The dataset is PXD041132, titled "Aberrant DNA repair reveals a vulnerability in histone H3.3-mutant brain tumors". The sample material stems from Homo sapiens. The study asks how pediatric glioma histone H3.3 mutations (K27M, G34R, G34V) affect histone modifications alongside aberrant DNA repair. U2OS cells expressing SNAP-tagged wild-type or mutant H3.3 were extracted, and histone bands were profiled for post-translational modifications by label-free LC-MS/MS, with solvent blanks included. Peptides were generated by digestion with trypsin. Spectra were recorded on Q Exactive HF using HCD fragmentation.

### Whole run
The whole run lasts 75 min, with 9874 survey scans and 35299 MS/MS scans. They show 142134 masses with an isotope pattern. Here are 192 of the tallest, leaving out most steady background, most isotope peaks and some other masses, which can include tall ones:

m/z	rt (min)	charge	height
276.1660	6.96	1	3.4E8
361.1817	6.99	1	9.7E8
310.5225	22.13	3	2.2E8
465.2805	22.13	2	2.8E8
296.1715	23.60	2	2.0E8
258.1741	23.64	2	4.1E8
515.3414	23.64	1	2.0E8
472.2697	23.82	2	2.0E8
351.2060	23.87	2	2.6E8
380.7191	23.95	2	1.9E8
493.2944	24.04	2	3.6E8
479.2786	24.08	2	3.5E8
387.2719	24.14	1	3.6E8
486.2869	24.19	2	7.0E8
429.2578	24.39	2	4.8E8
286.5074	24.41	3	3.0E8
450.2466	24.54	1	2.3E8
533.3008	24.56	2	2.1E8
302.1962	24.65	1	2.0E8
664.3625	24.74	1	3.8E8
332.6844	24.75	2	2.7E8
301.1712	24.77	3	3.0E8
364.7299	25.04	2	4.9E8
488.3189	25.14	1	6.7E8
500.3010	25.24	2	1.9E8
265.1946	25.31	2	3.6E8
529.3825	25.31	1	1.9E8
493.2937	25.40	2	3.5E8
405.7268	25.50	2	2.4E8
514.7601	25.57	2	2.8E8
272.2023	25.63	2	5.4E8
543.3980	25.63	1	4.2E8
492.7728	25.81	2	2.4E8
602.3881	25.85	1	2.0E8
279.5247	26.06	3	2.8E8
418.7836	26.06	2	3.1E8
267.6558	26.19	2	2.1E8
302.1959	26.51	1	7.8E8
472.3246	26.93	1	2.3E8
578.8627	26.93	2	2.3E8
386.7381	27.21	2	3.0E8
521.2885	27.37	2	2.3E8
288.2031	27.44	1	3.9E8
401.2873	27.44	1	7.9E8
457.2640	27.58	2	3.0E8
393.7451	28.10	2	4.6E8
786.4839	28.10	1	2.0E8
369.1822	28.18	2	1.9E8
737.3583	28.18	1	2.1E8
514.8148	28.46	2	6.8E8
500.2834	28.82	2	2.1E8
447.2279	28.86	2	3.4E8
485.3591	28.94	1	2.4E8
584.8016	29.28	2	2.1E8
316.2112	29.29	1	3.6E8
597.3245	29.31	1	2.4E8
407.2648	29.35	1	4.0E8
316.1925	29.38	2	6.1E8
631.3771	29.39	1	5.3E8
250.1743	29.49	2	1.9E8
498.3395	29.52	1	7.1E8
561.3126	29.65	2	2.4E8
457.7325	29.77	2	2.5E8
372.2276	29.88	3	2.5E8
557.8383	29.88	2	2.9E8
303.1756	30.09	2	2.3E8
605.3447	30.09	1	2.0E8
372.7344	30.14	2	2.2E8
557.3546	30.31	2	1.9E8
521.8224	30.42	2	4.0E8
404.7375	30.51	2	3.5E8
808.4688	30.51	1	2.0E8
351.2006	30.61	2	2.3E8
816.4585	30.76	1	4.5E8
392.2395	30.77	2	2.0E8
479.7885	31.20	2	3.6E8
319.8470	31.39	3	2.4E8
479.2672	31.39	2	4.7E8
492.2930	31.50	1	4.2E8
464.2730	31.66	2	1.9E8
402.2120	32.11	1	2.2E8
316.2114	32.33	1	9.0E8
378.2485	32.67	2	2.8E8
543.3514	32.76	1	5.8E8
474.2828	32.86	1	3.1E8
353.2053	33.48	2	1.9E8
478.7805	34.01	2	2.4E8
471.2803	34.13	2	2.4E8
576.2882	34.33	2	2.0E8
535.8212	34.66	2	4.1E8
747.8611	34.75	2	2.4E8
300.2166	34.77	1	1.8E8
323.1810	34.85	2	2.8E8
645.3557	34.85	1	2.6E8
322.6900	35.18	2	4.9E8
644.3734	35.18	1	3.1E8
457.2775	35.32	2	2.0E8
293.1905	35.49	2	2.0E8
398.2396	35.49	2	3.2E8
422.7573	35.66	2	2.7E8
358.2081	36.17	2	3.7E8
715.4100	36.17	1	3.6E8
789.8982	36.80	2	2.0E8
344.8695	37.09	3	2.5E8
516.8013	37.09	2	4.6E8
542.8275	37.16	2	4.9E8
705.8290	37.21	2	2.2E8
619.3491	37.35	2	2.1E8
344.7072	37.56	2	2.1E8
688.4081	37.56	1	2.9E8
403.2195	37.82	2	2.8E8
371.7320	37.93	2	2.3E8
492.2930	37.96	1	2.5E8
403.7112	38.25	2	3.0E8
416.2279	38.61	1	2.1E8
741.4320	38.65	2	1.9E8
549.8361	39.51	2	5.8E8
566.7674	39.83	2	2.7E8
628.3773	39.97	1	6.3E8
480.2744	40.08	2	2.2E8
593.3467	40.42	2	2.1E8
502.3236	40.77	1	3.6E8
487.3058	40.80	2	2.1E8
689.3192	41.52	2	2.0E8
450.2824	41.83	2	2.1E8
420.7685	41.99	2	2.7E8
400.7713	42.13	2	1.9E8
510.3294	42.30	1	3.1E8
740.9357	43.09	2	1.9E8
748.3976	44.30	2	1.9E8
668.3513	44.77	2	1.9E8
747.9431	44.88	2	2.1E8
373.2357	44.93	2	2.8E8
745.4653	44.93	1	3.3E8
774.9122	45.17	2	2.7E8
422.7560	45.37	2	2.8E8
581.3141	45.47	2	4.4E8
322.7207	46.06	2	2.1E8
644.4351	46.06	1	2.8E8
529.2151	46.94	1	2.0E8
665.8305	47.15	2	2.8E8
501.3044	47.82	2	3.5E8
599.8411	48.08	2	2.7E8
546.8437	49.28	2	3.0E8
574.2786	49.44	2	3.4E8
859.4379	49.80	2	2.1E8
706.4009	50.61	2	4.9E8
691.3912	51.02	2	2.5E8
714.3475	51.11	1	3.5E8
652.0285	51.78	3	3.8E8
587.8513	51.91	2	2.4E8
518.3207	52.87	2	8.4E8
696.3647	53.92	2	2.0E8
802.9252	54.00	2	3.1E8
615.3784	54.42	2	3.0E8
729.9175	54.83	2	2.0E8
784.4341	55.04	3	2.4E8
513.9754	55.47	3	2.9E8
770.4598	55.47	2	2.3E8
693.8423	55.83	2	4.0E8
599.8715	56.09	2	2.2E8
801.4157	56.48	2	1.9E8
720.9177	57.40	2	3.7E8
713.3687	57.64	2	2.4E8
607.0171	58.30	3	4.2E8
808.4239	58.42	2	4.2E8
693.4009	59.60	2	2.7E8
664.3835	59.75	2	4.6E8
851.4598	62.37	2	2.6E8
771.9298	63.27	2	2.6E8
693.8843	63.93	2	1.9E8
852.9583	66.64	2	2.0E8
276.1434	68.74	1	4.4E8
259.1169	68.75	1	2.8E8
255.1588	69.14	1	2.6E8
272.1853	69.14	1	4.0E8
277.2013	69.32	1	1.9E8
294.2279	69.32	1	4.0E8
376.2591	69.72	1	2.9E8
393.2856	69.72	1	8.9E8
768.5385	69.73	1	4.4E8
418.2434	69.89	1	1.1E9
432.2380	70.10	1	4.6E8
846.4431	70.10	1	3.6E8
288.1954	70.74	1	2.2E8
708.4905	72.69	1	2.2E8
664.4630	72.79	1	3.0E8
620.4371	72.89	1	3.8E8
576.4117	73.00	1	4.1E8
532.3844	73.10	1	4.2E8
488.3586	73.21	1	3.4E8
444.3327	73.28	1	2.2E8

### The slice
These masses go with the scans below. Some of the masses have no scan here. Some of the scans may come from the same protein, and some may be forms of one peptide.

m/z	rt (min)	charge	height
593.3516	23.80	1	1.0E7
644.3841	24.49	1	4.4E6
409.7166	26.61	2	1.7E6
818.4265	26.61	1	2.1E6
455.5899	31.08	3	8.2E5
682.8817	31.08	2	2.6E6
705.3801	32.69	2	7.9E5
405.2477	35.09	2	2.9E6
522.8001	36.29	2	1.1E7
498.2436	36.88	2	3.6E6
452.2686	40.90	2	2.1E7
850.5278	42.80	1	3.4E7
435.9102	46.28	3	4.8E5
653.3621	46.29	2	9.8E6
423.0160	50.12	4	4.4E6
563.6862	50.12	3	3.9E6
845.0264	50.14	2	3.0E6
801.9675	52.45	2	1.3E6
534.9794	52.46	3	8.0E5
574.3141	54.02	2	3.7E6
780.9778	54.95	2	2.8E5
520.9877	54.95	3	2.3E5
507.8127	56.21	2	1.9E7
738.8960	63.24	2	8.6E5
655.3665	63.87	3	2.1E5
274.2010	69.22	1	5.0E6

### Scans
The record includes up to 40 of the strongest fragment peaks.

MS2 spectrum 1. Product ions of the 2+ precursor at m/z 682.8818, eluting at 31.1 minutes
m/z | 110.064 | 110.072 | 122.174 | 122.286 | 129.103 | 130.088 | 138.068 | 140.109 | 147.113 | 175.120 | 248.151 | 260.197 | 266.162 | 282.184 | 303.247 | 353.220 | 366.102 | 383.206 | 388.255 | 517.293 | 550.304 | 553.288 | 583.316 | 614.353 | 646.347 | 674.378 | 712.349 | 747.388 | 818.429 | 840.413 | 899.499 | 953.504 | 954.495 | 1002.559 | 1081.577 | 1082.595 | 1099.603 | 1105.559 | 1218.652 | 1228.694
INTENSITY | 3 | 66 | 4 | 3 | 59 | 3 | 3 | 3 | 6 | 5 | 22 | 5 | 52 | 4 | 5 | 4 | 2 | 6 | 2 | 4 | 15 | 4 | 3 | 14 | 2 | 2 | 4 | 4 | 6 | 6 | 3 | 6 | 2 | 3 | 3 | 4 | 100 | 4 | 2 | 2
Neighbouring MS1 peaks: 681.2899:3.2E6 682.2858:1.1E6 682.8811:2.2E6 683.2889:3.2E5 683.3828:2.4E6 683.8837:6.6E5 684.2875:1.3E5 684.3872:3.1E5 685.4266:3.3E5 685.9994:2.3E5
Peak assignments:
147.11 y1
260.20 y2
388.26 y3
517.29 y4
646.35 y5
747.39 y6
818.43 y7
1002.56 y8
1099.60 y9
550.30 y9^2
614.35 y10^2
266.16 b2
1105.56 b9
553.29 b9^2
1218.65 b10
129.10 y1-H2O
130.09 y1-NH3
248.15 b2-H2O
674.38 prec-NH3^2
282.18 PK(prop) internal
353.22 PK(prop)A internal
712.35 PK(prop)ATEE internal
110.07 immonium H
Best hit: HKPK(prop)ATEEQLK - 0.90

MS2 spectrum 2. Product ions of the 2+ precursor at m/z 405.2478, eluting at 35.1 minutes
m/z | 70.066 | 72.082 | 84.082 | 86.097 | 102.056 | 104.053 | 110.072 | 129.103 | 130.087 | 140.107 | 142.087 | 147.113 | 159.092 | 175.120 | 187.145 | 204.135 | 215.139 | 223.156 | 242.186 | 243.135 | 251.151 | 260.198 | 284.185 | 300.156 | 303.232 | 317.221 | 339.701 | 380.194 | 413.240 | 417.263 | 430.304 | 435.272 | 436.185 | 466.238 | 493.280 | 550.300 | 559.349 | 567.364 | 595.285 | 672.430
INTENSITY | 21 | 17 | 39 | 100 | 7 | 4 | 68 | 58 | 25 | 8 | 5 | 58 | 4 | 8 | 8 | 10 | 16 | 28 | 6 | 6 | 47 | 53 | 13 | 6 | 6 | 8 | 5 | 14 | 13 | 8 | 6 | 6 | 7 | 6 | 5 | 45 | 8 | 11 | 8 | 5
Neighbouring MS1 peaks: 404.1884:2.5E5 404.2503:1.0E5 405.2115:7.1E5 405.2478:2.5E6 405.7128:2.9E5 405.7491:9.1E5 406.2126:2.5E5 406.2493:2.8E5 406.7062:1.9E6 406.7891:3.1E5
Peak assignments:
147.11 y1
260.20 y2
317.22 y3
559.35 y5
672.43 y6
251.15 b2
493.28 b4
550.30 b5
129.10 y1-H2O
130.09 y1-NH3
242.19 y2-H2O
223.16 a2
215.14 IE-CO internal
243.14 IE internal
300.16 IEG internal
413.24 IIEG internal
84.08 immonium K-NH3
86.10 immonium L/I
102.06 immonium E
110.07 immonium H
Best hit: HIIEGLK - 0.60 or IEHLIGK - 0.15 or HLDALLK - 0.05
The fragments do not clearly separate these candidates.

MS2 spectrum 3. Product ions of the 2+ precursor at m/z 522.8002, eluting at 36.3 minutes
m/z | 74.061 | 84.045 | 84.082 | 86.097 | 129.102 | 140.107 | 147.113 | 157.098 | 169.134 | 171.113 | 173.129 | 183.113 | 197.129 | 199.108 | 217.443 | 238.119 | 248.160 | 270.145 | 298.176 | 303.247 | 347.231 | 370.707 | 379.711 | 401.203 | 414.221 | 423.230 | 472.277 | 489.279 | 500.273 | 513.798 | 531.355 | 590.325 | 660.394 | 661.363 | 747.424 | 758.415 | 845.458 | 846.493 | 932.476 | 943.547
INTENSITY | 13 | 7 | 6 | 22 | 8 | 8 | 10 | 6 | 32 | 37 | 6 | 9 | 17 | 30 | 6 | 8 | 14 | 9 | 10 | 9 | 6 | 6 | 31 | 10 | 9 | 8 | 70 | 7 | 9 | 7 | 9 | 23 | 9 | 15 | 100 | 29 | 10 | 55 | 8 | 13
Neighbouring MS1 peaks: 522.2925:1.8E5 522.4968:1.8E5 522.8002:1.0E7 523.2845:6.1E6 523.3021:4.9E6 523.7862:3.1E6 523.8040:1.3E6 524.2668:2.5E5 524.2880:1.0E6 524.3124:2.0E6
Peak assignments:
147.11 y1
248.16 y2
347.23 y3
531.36 y4
660.39 y5
747.42 y6
846.49 y7
943.55 y8
472.28 y8^2
199.11 b2
298.18 b3
129.10 y1-H2O
74.06 a1
171.11 a2
513.80 prec-H2O^2
169.13 PV-CO internal
197.13 PV internal
401.20 SEK(prop) internal
500.27 VSEK(prop) internal
84.05 immonium E-H2O
84.08 immonium K-NH3
Best hit: TPVSEK(prop)VTK - 0.90

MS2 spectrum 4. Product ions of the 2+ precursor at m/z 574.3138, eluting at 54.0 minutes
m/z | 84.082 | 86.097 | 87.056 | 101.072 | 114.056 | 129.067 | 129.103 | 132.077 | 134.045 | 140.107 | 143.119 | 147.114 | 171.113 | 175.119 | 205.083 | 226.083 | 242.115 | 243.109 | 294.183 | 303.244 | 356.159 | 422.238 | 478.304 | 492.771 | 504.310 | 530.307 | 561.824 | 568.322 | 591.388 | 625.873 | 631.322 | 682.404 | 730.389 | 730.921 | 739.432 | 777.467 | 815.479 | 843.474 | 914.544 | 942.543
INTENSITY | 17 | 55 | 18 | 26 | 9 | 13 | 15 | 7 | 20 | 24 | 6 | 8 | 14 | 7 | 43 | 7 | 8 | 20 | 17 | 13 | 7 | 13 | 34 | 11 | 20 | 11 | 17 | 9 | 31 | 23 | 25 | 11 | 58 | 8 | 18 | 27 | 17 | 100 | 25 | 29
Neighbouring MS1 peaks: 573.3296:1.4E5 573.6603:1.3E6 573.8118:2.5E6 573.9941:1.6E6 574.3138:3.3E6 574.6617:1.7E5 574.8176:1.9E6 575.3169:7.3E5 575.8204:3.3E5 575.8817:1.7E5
Peak assignments:
147.11 y1
294.18 y2
478.30 y3
591.39 y4
777.47 y5
129.07 b2
243.11 b3
129.10 y1-H2O
226.08 b3-NH3
101.07 a2
84.08 immonium K-NH3
86.10 immonium L/I
87.06 immonium N
Best hit: GANQWIK(prop)FK - 0.90

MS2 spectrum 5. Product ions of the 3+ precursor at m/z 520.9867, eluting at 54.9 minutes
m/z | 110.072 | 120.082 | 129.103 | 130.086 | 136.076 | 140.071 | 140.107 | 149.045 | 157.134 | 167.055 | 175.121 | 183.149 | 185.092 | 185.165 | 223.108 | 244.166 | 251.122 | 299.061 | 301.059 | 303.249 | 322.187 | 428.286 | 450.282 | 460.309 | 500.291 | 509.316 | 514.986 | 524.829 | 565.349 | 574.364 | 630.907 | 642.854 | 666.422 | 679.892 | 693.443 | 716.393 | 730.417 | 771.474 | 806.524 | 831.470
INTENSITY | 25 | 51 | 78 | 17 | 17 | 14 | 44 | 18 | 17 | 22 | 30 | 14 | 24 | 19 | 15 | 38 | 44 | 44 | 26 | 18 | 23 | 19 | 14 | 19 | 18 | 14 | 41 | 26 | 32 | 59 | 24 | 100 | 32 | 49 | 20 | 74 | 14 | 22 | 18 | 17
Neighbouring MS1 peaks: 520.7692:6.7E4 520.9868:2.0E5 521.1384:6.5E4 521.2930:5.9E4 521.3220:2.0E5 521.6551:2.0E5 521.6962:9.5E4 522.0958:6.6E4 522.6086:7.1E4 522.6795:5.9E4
Peak assignments:
244.17 y2
428.29 y3
565.35 y4
693.44 y5
806.52 y6
460.31 y7^2
524.83 y8^2
574.36 y9^2
630.91 y10^2
666.42 y11^2
129.10 y1-H2O
130.09 y1-NH3
514.99 prec-H2O^3
450.28 KHK(prop) internal
110.07 immonium H
Best hit: QTALVELLKHK(prop)PK - 0.85

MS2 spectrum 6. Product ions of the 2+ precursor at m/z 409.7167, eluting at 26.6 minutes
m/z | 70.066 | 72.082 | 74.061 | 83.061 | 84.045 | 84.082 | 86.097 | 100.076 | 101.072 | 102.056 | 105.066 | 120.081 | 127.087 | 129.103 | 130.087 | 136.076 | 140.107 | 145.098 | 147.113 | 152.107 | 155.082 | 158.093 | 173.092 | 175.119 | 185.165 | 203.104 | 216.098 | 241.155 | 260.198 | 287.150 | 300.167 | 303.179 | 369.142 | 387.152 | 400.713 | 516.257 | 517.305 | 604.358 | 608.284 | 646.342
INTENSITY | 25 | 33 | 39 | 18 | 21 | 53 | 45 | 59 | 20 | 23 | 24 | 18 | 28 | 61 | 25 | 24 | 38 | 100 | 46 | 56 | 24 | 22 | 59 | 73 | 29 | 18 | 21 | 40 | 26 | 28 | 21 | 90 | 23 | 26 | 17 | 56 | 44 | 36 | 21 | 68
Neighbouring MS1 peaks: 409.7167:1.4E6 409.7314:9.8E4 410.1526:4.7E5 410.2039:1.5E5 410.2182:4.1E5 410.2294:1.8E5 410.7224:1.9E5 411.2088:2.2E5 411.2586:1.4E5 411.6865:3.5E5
Relative to scan 1, this peptide measures about 546.33 Da lighter. Shared peaks include scan 1's y1, y2, y4 and y5.
Peak assignments:
147.11 y1
260.20 y2
517.31 y4
646.34 y5
173.09 b2
129.10 y1-H2O
130.09 y1-NH3
155.08 b2-H2O
145.10 a2
400.71 prec-H2O^2
369.14 EEQ-H2O internal
387.15 EEQ internal
74.06 immonium T
84.05 immonium E-H2O
84.08 immonium K-NH3
86.10 immonium L/I
101.07 immonium Q
102.06 immonium E
Best hit: ATEEQLK - 0.95

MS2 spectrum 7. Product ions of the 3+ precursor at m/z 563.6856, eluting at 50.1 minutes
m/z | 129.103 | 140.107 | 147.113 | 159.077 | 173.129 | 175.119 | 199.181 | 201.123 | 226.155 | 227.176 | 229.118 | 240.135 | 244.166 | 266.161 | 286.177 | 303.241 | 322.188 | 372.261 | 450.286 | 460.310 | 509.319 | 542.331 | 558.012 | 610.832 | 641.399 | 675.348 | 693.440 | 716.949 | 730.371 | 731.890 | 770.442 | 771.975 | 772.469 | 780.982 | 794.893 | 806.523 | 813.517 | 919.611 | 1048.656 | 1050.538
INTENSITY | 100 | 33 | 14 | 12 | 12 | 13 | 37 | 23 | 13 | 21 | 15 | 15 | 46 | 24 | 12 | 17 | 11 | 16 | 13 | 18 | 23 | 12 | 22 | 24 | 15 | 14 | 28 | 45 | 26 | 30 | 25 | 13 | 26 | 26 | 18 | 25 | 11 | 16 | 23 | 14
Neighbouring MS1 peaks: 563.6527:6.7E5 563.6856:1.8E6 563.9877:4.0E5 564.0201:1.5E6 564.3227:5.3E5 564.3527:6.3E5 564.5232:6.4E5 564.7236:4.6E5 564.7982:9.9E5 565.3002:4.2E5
Against scan 5, the neutral mass is about 128.10 Da heavier. Recurring here: scan 5's y2, y5, y6 and y7^2.
Peak assignments:
147.11 y1
244.17 y2
372.26 y3
509.32 y4
693.44 y5
806.52 y6
919.61 y7
460.31 y7^2
1048.66 y8
716.95 y12^2
780.98 y13^2
542.33 b5
641.40 b6
770.44 b7
771.98 b13^2
129.10 y1-H2O
226.16 y2-H2O
772.47 y13-NH3^2
240.14 b2-NH3
558.01 prec-NH3^3
199.18 LL-CO internal
201.12 VE-CO internal
227.18 LL internal
229.12 VE internal
266.16 HK internal
286.18 TAL internal
322.19 K(prop)H internal
450.29 K(prop)HK internal
Best hit: KQTALVELLK(prop)HKPK - 0.90

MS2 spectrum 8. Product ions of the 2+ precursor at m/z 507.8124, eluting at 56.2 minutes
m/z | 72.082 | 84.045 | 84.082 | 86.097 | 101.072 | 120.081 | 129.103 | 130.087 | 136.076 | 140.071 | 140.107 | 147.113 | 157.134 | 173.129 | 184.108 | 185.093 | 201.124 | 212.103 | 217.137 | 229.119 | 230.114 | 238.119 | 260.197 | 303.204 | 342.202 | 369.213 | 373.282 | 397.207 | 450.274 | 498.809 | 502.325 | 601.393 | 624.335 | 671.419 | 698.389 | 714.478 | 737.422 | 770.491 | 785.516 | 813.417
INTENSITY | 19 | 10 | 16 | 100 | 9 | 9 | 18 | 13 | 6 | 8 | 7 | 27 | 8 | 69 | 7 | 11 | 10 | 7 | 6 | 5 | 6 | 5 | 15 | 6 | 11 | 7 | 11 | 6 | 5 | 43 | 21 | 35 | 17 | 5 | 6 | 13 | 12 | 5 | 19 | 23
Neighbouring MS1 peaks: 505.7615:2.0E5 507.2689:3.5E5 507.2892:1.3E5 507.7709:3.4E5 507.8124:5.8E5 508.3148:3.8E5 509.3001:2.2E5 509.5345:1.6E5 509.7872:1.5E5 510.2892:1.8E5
Peak assignments:
147.11 y1
260.20 y2
373.28 y3
502.33 y4
601.39 y5
714.48 y6
785.52 y7
230.11 b2
129.10 y1-H2O
130.09 y1-NH3
212.10 b2-H2O
397.21 b4-NH3
624.34 b6-H2O
737.42 b7-H2O
101.07 a1
498.81 prec-H2O^2
201.12 VE-CO internal
229.12 VE internal
342.20 LVE internal
72.08 immonium V
84.05 immonium E-H2O
84.08 immonium K-NH3
86.10 immonium L/I
Best hit: QTALVELLK - 0.99

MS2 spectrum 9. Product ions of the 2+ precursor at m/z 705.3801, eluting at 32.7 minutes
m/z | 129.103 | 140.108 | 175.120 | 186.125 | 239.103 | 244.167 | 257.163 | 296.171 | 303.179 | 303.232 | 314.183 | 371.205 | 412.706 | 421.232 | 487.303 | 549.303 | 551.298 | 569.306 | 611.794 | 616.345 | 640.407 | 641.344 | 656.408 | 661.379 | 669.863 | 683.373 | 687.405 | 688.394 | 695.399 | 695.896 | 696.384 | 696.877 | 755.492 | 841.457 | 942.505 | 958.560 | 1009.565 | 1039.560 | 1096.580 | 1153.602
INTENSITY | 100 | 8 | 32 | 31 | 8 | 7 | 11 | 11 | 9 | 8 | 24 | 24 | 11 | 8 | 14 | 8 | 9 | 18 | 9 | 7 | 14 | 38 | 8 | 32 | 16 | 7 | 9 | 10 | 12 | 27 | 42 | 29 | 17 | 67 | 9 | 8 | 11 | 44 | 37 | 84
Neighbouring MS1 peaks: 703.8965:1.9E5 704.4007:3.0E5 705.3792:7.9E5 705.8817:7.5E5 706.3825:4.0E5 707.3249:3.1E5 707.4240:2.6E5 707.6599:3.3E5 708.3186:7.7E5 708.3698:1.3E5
Peak assignments:
175.12 y1
303.18 y2
487.30 y4
616.35 y5
841.46 y7
421.23 y7^2
942.51 y8
1039.56 y9
1096.58 y10
1153.60 y11
669.86 y13^2
257.16 b3
314.18 b4
371.21 b5
569.31 b7
296.17 b4-H2O
551.30 b7-H2O
186.13 GK internal
Best hit: AGKGGPTPQEAIQR - 0.99

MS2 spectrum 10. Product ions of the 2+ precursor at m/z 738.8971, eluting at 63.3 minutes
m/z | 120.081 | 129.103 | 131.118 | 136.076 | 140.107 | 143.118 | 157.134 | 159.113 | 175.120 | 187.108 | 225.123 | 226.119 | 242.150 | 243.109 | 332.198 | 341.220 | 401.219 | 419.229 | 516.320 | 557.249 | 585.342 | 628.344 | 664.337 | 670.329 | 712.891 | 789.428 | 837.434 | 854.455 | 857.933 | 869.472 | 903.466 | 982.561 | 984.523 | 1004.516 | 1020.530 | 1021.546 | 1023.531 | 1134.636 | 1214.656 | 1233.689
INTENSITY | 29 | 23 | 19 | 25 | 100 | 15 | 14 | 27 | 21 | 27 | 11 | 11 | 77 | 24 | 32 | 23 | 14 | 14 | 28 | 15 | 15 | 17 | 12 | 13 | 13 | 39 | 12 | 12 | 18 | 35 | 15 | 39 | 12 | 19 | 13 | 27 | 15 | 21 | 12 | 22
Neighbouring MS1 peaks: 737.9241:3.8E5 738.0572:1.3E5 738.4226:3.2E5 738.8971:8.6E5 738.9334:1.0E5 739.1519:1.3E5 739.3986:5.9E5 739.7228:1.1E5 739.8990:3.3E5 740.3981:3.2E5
Peak assignments:
243.11 b3
557.25 b5
670.33 b6
854.46 b7
187.11 y2-H2O
837.43 b7-NH3
120.08 immonium F
Best hit: GANQWIK(prop)FK(prop)SVS - 0.40

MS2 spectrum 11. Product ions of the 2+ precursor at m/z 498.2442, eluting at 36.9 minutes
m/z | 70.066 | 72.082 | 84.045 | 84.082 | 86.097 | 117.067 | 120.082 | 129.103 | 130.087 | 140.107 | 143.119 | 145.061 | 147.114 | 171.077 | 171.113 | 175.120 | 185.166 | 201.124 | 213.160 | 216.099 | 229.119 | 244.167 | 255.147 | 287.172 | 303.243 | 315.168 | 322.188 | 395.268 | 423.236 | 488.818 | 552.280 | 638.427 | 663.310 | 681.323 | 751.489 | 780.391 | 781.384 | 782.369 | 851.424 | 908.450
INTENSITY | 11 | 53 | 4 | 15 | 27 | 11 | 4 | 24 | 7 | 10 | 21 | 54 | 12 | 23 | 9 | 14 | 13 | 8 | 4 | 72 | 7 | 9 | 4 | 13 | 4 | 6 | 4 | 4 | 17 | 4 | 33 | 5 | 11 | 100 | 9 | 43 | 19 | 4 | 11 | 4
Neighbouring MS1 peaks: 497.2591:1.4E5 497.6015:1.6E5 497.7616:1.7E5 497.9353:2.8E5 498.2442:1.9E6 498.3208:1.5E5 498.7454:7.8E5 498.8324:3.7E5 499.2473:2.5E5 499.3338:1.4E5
Peak assignments:
175.12 y1
322.19 y2
423.24 y3
552.28 y4
681.32 y5
780.39 y6
851.42 y7
908.45 y8
145.06 b2
216.10 b3
315.17 b4
663.31 y5-H2O
117.07 a2
287.17 a4
143.12 AV-CO internal
171.11 AV internal
201.12 VE-CO internal
229.12 VE internal
72.08 immonium V
84.05 immonium E-H2O
120.08 immonium F
Best hit: SGAVEETFR - 0.99

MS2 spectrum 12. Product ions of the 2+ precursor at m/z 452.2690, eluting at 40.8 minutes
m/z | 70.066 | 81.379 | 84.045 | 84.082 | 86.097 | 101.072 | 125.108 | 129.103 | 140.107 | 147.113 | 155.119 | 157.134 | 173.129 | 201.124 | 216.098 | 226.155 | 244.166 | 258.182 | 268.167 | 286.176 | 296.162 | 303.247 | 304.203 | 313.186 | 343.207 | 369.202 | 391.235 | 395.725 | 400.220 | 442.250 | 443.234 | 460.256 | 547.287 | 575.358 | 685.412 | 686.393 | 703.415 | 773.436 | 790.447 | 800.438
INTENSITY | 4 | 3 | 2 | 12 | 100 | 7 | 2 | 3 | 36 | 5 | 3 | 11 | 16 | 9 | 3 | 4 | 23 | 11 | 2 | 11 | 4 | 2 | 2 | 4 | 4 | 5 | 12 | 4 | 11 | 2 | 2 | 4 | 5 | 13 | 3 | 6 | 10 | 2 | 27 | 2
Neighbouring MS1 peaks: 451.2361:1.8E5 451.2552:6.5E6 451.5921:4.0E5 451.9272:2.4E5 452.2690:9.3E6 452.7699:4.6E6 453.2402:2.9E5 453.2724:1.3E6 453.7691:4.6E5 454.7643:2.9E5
Peak assignments:
147.11 y1
244.17 y2
391.24 y3
575.36 y4
703.42 y5
790.45 y6
395.73 y6^2
201.12 b2
129.10 y1-H2O
226.16 y2-H2O
686.39 y5-NH3
173.13 a2
216.10 SQ internal
313.19 QK(prop) internal
400.22 SQK(prop) internal
460.26 QK(prop)F internal
547.29 SQK(prop)F internal
70.07 immonium P
84.05 immonium Q-NH3
84.08 immonium K-NH3
86.10 immonium L/I
101.07 immonium Q
Best hit: LSQK(prop)FPK - 0.90

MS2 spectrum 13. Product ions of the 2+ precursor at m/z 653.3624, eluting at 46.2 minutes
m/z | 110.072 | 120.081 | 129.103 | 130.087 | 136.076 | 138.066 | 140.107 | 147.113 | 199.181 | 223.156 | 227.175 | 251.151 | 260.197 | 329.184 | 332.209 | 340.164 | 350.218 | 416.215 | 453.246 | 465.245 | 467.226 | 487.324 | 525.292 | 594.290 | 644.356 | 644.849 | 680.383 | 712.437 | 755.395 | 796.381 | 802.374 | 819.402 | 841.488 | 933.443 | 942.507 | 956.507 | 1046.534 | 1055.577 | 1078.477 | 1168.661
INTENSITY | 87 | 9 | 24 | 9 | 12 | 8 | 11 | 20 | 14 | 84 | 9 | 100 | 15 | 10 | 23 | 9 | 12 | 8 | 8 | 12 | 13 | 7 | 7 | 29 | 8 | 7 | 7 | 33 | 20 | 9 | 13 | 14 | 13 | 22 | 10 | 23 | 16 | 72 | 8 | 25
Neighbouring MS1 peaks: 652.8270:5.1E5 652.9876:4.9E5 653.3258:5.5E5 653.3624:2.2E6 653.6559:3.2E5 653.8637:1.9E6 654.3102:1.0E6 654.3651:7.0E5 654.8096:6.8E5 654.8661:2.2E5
Peak assignments:
147.11 y1
260.20 y2
487.32 y4
712.44 y6
841.49 y7
956.51 y8
1055.58 y9
1168.66 y10
251.15 b2
350.22 b3
465.25 b4
594.29 b5
819.40 b7
933.44 b8
467.23 b8^2
1046.53 b9
129.10 y1-H2O
130.09 y1-NH3
332.21 b3-H2O
802.37 b7-NH3
223.16 a2
644.36 prec-H2O^2
644.85 prec-NH3^2
199.18 LI-CO internal
227.18 LI internal
340.16 PQN internal
453.25 PQNL internal
110.07 immonium H
Best hit: HLVDEPQNLIK - 0.99

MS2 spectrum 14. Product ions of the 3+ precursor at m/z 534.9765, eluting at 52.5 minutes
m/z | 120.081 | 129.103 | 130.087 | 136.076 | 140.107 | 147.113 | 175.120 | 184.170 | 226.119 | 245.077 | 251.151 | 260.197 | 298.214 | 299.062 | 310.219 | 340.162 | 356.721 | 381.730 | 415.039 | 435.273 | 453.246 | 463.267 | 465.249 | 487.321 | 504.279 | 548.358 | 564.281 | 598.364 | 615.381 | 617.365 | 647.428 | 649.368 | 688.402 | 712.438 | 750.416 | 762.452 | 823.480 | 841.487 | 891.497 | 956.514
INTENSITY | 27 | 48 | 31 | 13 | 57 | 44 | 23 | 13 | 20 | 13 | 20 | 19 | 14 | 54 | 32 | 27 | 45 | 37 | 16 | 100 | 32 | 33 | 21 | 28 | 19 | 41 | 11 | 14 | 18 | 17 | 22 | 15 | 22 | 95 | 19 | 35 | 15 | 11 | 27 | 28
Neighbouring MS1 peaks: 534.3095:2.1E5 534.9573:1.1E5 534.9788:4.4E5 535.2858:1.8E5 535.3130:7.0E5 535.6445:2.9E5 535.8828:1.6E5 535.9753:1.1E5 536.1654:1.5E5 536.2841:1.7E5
Compared with scan 13, the neutral mass is about 297.20 Da heavier. Recurring here: scan 13's y1, y2, y4, y6, y7 and y8. Shifted by that mass: that scan's b2 to 548.36 (b4 here), b3 to 647.43 (b5 here), b4 to 762.45 (b6 here), b5 to 891.50 (b7 here).
Peak assignments:
147.11 y1
260.20 y2
487.32 y4
615.38 y5
712.44 y6
356.72 y6^2
841.49 y7
956.51 y8
298.21 b2
435.27 b3
548.36 b4
647.43 b5
762.45 b6
381.73 b6^2
891.50 b7
129.10 y1-H2O
130.09 y1-NH3
598.36 y5-NH3
226.12 PQ internal
245.08 DE internal
251.15 HL internal
340.16 PQN internal
453.25 PQNL internal
465.25 HLVD internal
Best hit: LK(prop)HLVDEPQNLIK - 0.90

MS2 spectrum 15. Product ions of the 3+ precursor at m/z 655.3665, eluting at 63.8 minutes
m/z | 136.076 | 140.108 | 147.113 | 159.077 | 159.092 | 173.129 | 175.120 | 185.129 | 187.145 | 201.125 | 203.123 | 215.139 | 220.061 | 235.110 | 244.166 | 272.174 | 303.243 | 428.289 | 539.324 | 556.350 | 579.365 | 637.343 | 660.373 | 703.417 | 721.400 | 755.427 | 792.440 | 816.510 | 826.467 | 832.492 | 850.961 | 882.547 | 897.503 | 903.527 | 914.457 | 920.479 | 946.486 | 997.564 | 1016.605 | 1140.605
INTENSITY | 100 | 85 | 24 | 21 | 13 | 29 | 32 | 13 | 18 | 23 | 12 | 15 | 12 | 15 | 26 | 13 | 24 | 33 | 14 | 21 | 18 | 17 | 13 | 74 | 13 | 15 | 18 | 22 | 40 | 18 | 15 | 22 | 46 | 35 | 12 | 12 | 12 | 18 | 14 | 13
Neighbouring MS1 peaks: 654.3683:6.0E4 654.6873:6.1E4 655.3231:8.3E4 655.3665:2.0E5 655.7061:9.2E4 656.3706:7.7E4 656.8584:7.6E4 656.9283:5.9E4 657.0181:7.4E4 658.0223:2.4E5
Peak assignments:
147.11 y1
244.17 y2
428.29 y3
556.35 y4
703.42 y5
816.51 y6
903.53 y7
755.43 b7
826.47 b8
897.50 b9
539.32 y4-NH3
173.13 SI-CO internal
185.13 IA internal
201.13 SI internal
235.11 AY internal
136.08 immonium Y
Best hit: KVDIIADAAYSIFQK(prop)PK as its M+1 isotope - 0.85

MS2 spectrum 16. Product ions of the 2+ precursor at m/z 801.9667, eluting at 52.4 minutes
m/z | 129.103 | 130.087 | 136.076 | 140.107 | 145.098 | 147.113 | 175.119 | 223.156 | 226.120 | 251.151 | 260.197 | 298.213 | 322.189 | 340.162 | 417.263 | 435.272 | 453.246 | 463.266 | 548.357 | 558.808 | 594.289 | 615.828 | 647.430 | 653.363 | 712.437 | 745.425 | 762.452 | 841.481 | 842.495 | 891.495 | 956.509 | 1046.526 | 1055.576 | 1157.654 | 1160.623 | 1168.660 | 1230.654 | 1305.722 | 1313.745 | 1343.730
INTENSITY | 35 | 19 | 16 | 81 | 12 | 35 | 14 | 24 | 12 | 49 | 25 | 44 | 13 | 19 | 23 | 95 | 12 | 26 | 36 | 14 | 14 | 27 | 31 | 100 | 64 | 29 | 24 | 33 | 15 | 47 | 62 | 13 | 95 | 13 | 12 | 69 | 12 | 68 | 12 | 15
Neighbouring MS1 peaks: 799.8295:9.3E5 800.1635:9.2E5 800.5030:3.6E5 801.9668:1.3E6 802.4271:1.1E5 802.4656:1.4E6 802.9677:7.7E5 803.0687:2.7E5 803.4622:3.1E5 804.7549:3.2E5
The same neutral mass as scan 14, in a different charge state and at about the same time. The peaks in common include scan 14's b5, b6, b7, y1, y2, y6, y7 and y8.
Peak assignments:
147.11 y1
260.20 y2
712.44 y6
841.48 y7
956.51 y8
1055.58 y9
1168.66 y10
1305.72 y11
653.36 y11^2
745.43 y12^2
298.21 b2
435.27 b3
548.36 b4
647.43 b5
762.45 b6
891.50 b7
558.81 b9^2
1230.65 b10
615.83 b10^2
1343.73 b11
129.10 y1-H2O
130.09 y1-NH3
417.26 b3-H2O
223.16 HL-CO internal
226.12 PQ internal
251.15 HL internal
322.19 K(prop)H internal
340.16 PQN internal
453.25 PQNL internal
Best hit: LK(prop)HLVDEPQNLIK - 0.90

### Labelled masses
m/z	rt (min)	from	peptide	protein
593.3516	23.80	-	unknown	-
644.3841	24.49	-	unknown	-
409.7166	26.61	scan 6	ATEEQLK	ALB of Bos taurus (or a close relative), a contaminant
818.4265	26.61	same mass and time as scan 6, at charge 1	ATEEQLK	ALB of Bos taurus (or a close relative), a contaminant
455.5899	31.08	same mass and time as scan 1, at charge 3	HKPK(prop)ATEEQLK	ALB of Bos taurus, a contaminant
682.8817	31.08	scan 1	HKPK(prop)ATEEQLK	ALB of Bos taurus, a contaminant
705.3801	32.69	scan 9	AGKGGPTPQEAIQR	CHMP4B
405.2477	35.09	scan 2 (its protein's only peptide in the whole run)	HIIEGLK (uncertain)	KCNAB1 (or a close relative), if the peptide is right (rests on one peptide)
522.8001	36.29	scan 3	TPVSEK(prop)VTK	ALB of Bos taurus, a contaminant
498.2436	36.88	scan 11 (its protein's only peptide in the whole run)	SGAVEETFR	HSDL2 (rests on one peptide)
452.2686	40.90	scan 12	LSQK(prop)FPK	ALB of Bos taurus, a contaminant
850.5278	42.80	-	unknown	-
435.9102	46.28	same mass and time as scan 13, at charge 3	HLVDEPQNLIK	ALB of Bos taurus, a contaminant
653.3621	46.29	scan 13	HLVDEPQNLIK	ALB of Bos taurus, a contaminant
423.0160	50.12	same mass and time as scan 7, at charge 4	KQTALVELLK(prop)HKPK	ALB of Bos taurus, a contaminant
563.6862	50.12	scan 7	KQTALVELLK(prop)HKPK	ALB of Bos taurus, a contaminant
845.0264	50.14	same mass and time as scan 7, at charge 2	KQTALVELLK(prop)HKPK	ALB of Bos taurus, a contaminant
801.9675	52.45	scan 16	LK(prop)HLVDEPQNLIK	ALB of Bos taurus, a contaminant
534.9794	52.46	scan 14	LK(prop)HLVDEPQNLIK	ALB of Bos taurus, a contaminant
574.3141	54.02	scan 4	GANQWIK(prop)FK	PDHA1
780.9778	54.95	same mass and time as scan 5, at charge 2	QTALVELLKHK(prop)PK	ALB of Bos taurus, a contaminant
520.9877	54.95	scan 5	QTALVELLKHK(prop)PK	ALB of Bos taurus, a contaminant
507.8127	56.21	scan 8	QTALVELLK	ALB of Bos taurus, a contaminant
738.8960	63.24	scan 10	GANQWIK(prop)FK(prop)SVS (only a guess)	PDHA1, if the peptide is right
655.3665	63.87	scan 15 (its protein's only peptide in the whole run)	KVDIIADAAYSIFQK(prop)PK as its M+1 isotope	HSDL2 (rests on one peptide)
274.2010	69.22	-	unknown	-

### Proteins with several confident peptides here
- Scans 1, 3, 5, 6, 7, 8, 12, 13, 14 and 16: 9 peptides of Albumin (ALB, P02769, Bos taurus), a common contaminant. These scans cover residues 242-248, 400-412, 490-498 and 548-568 of its 607 residues. 1 of the peptides could also come from a close relative.
- Scans 11 and 15: 2 peptides of Hydroxysteroid dehydrogenase-like protein 2 (HSDL2, Q6YN16). These scans cover residues 220-236 and 307-315 of its 418 residues.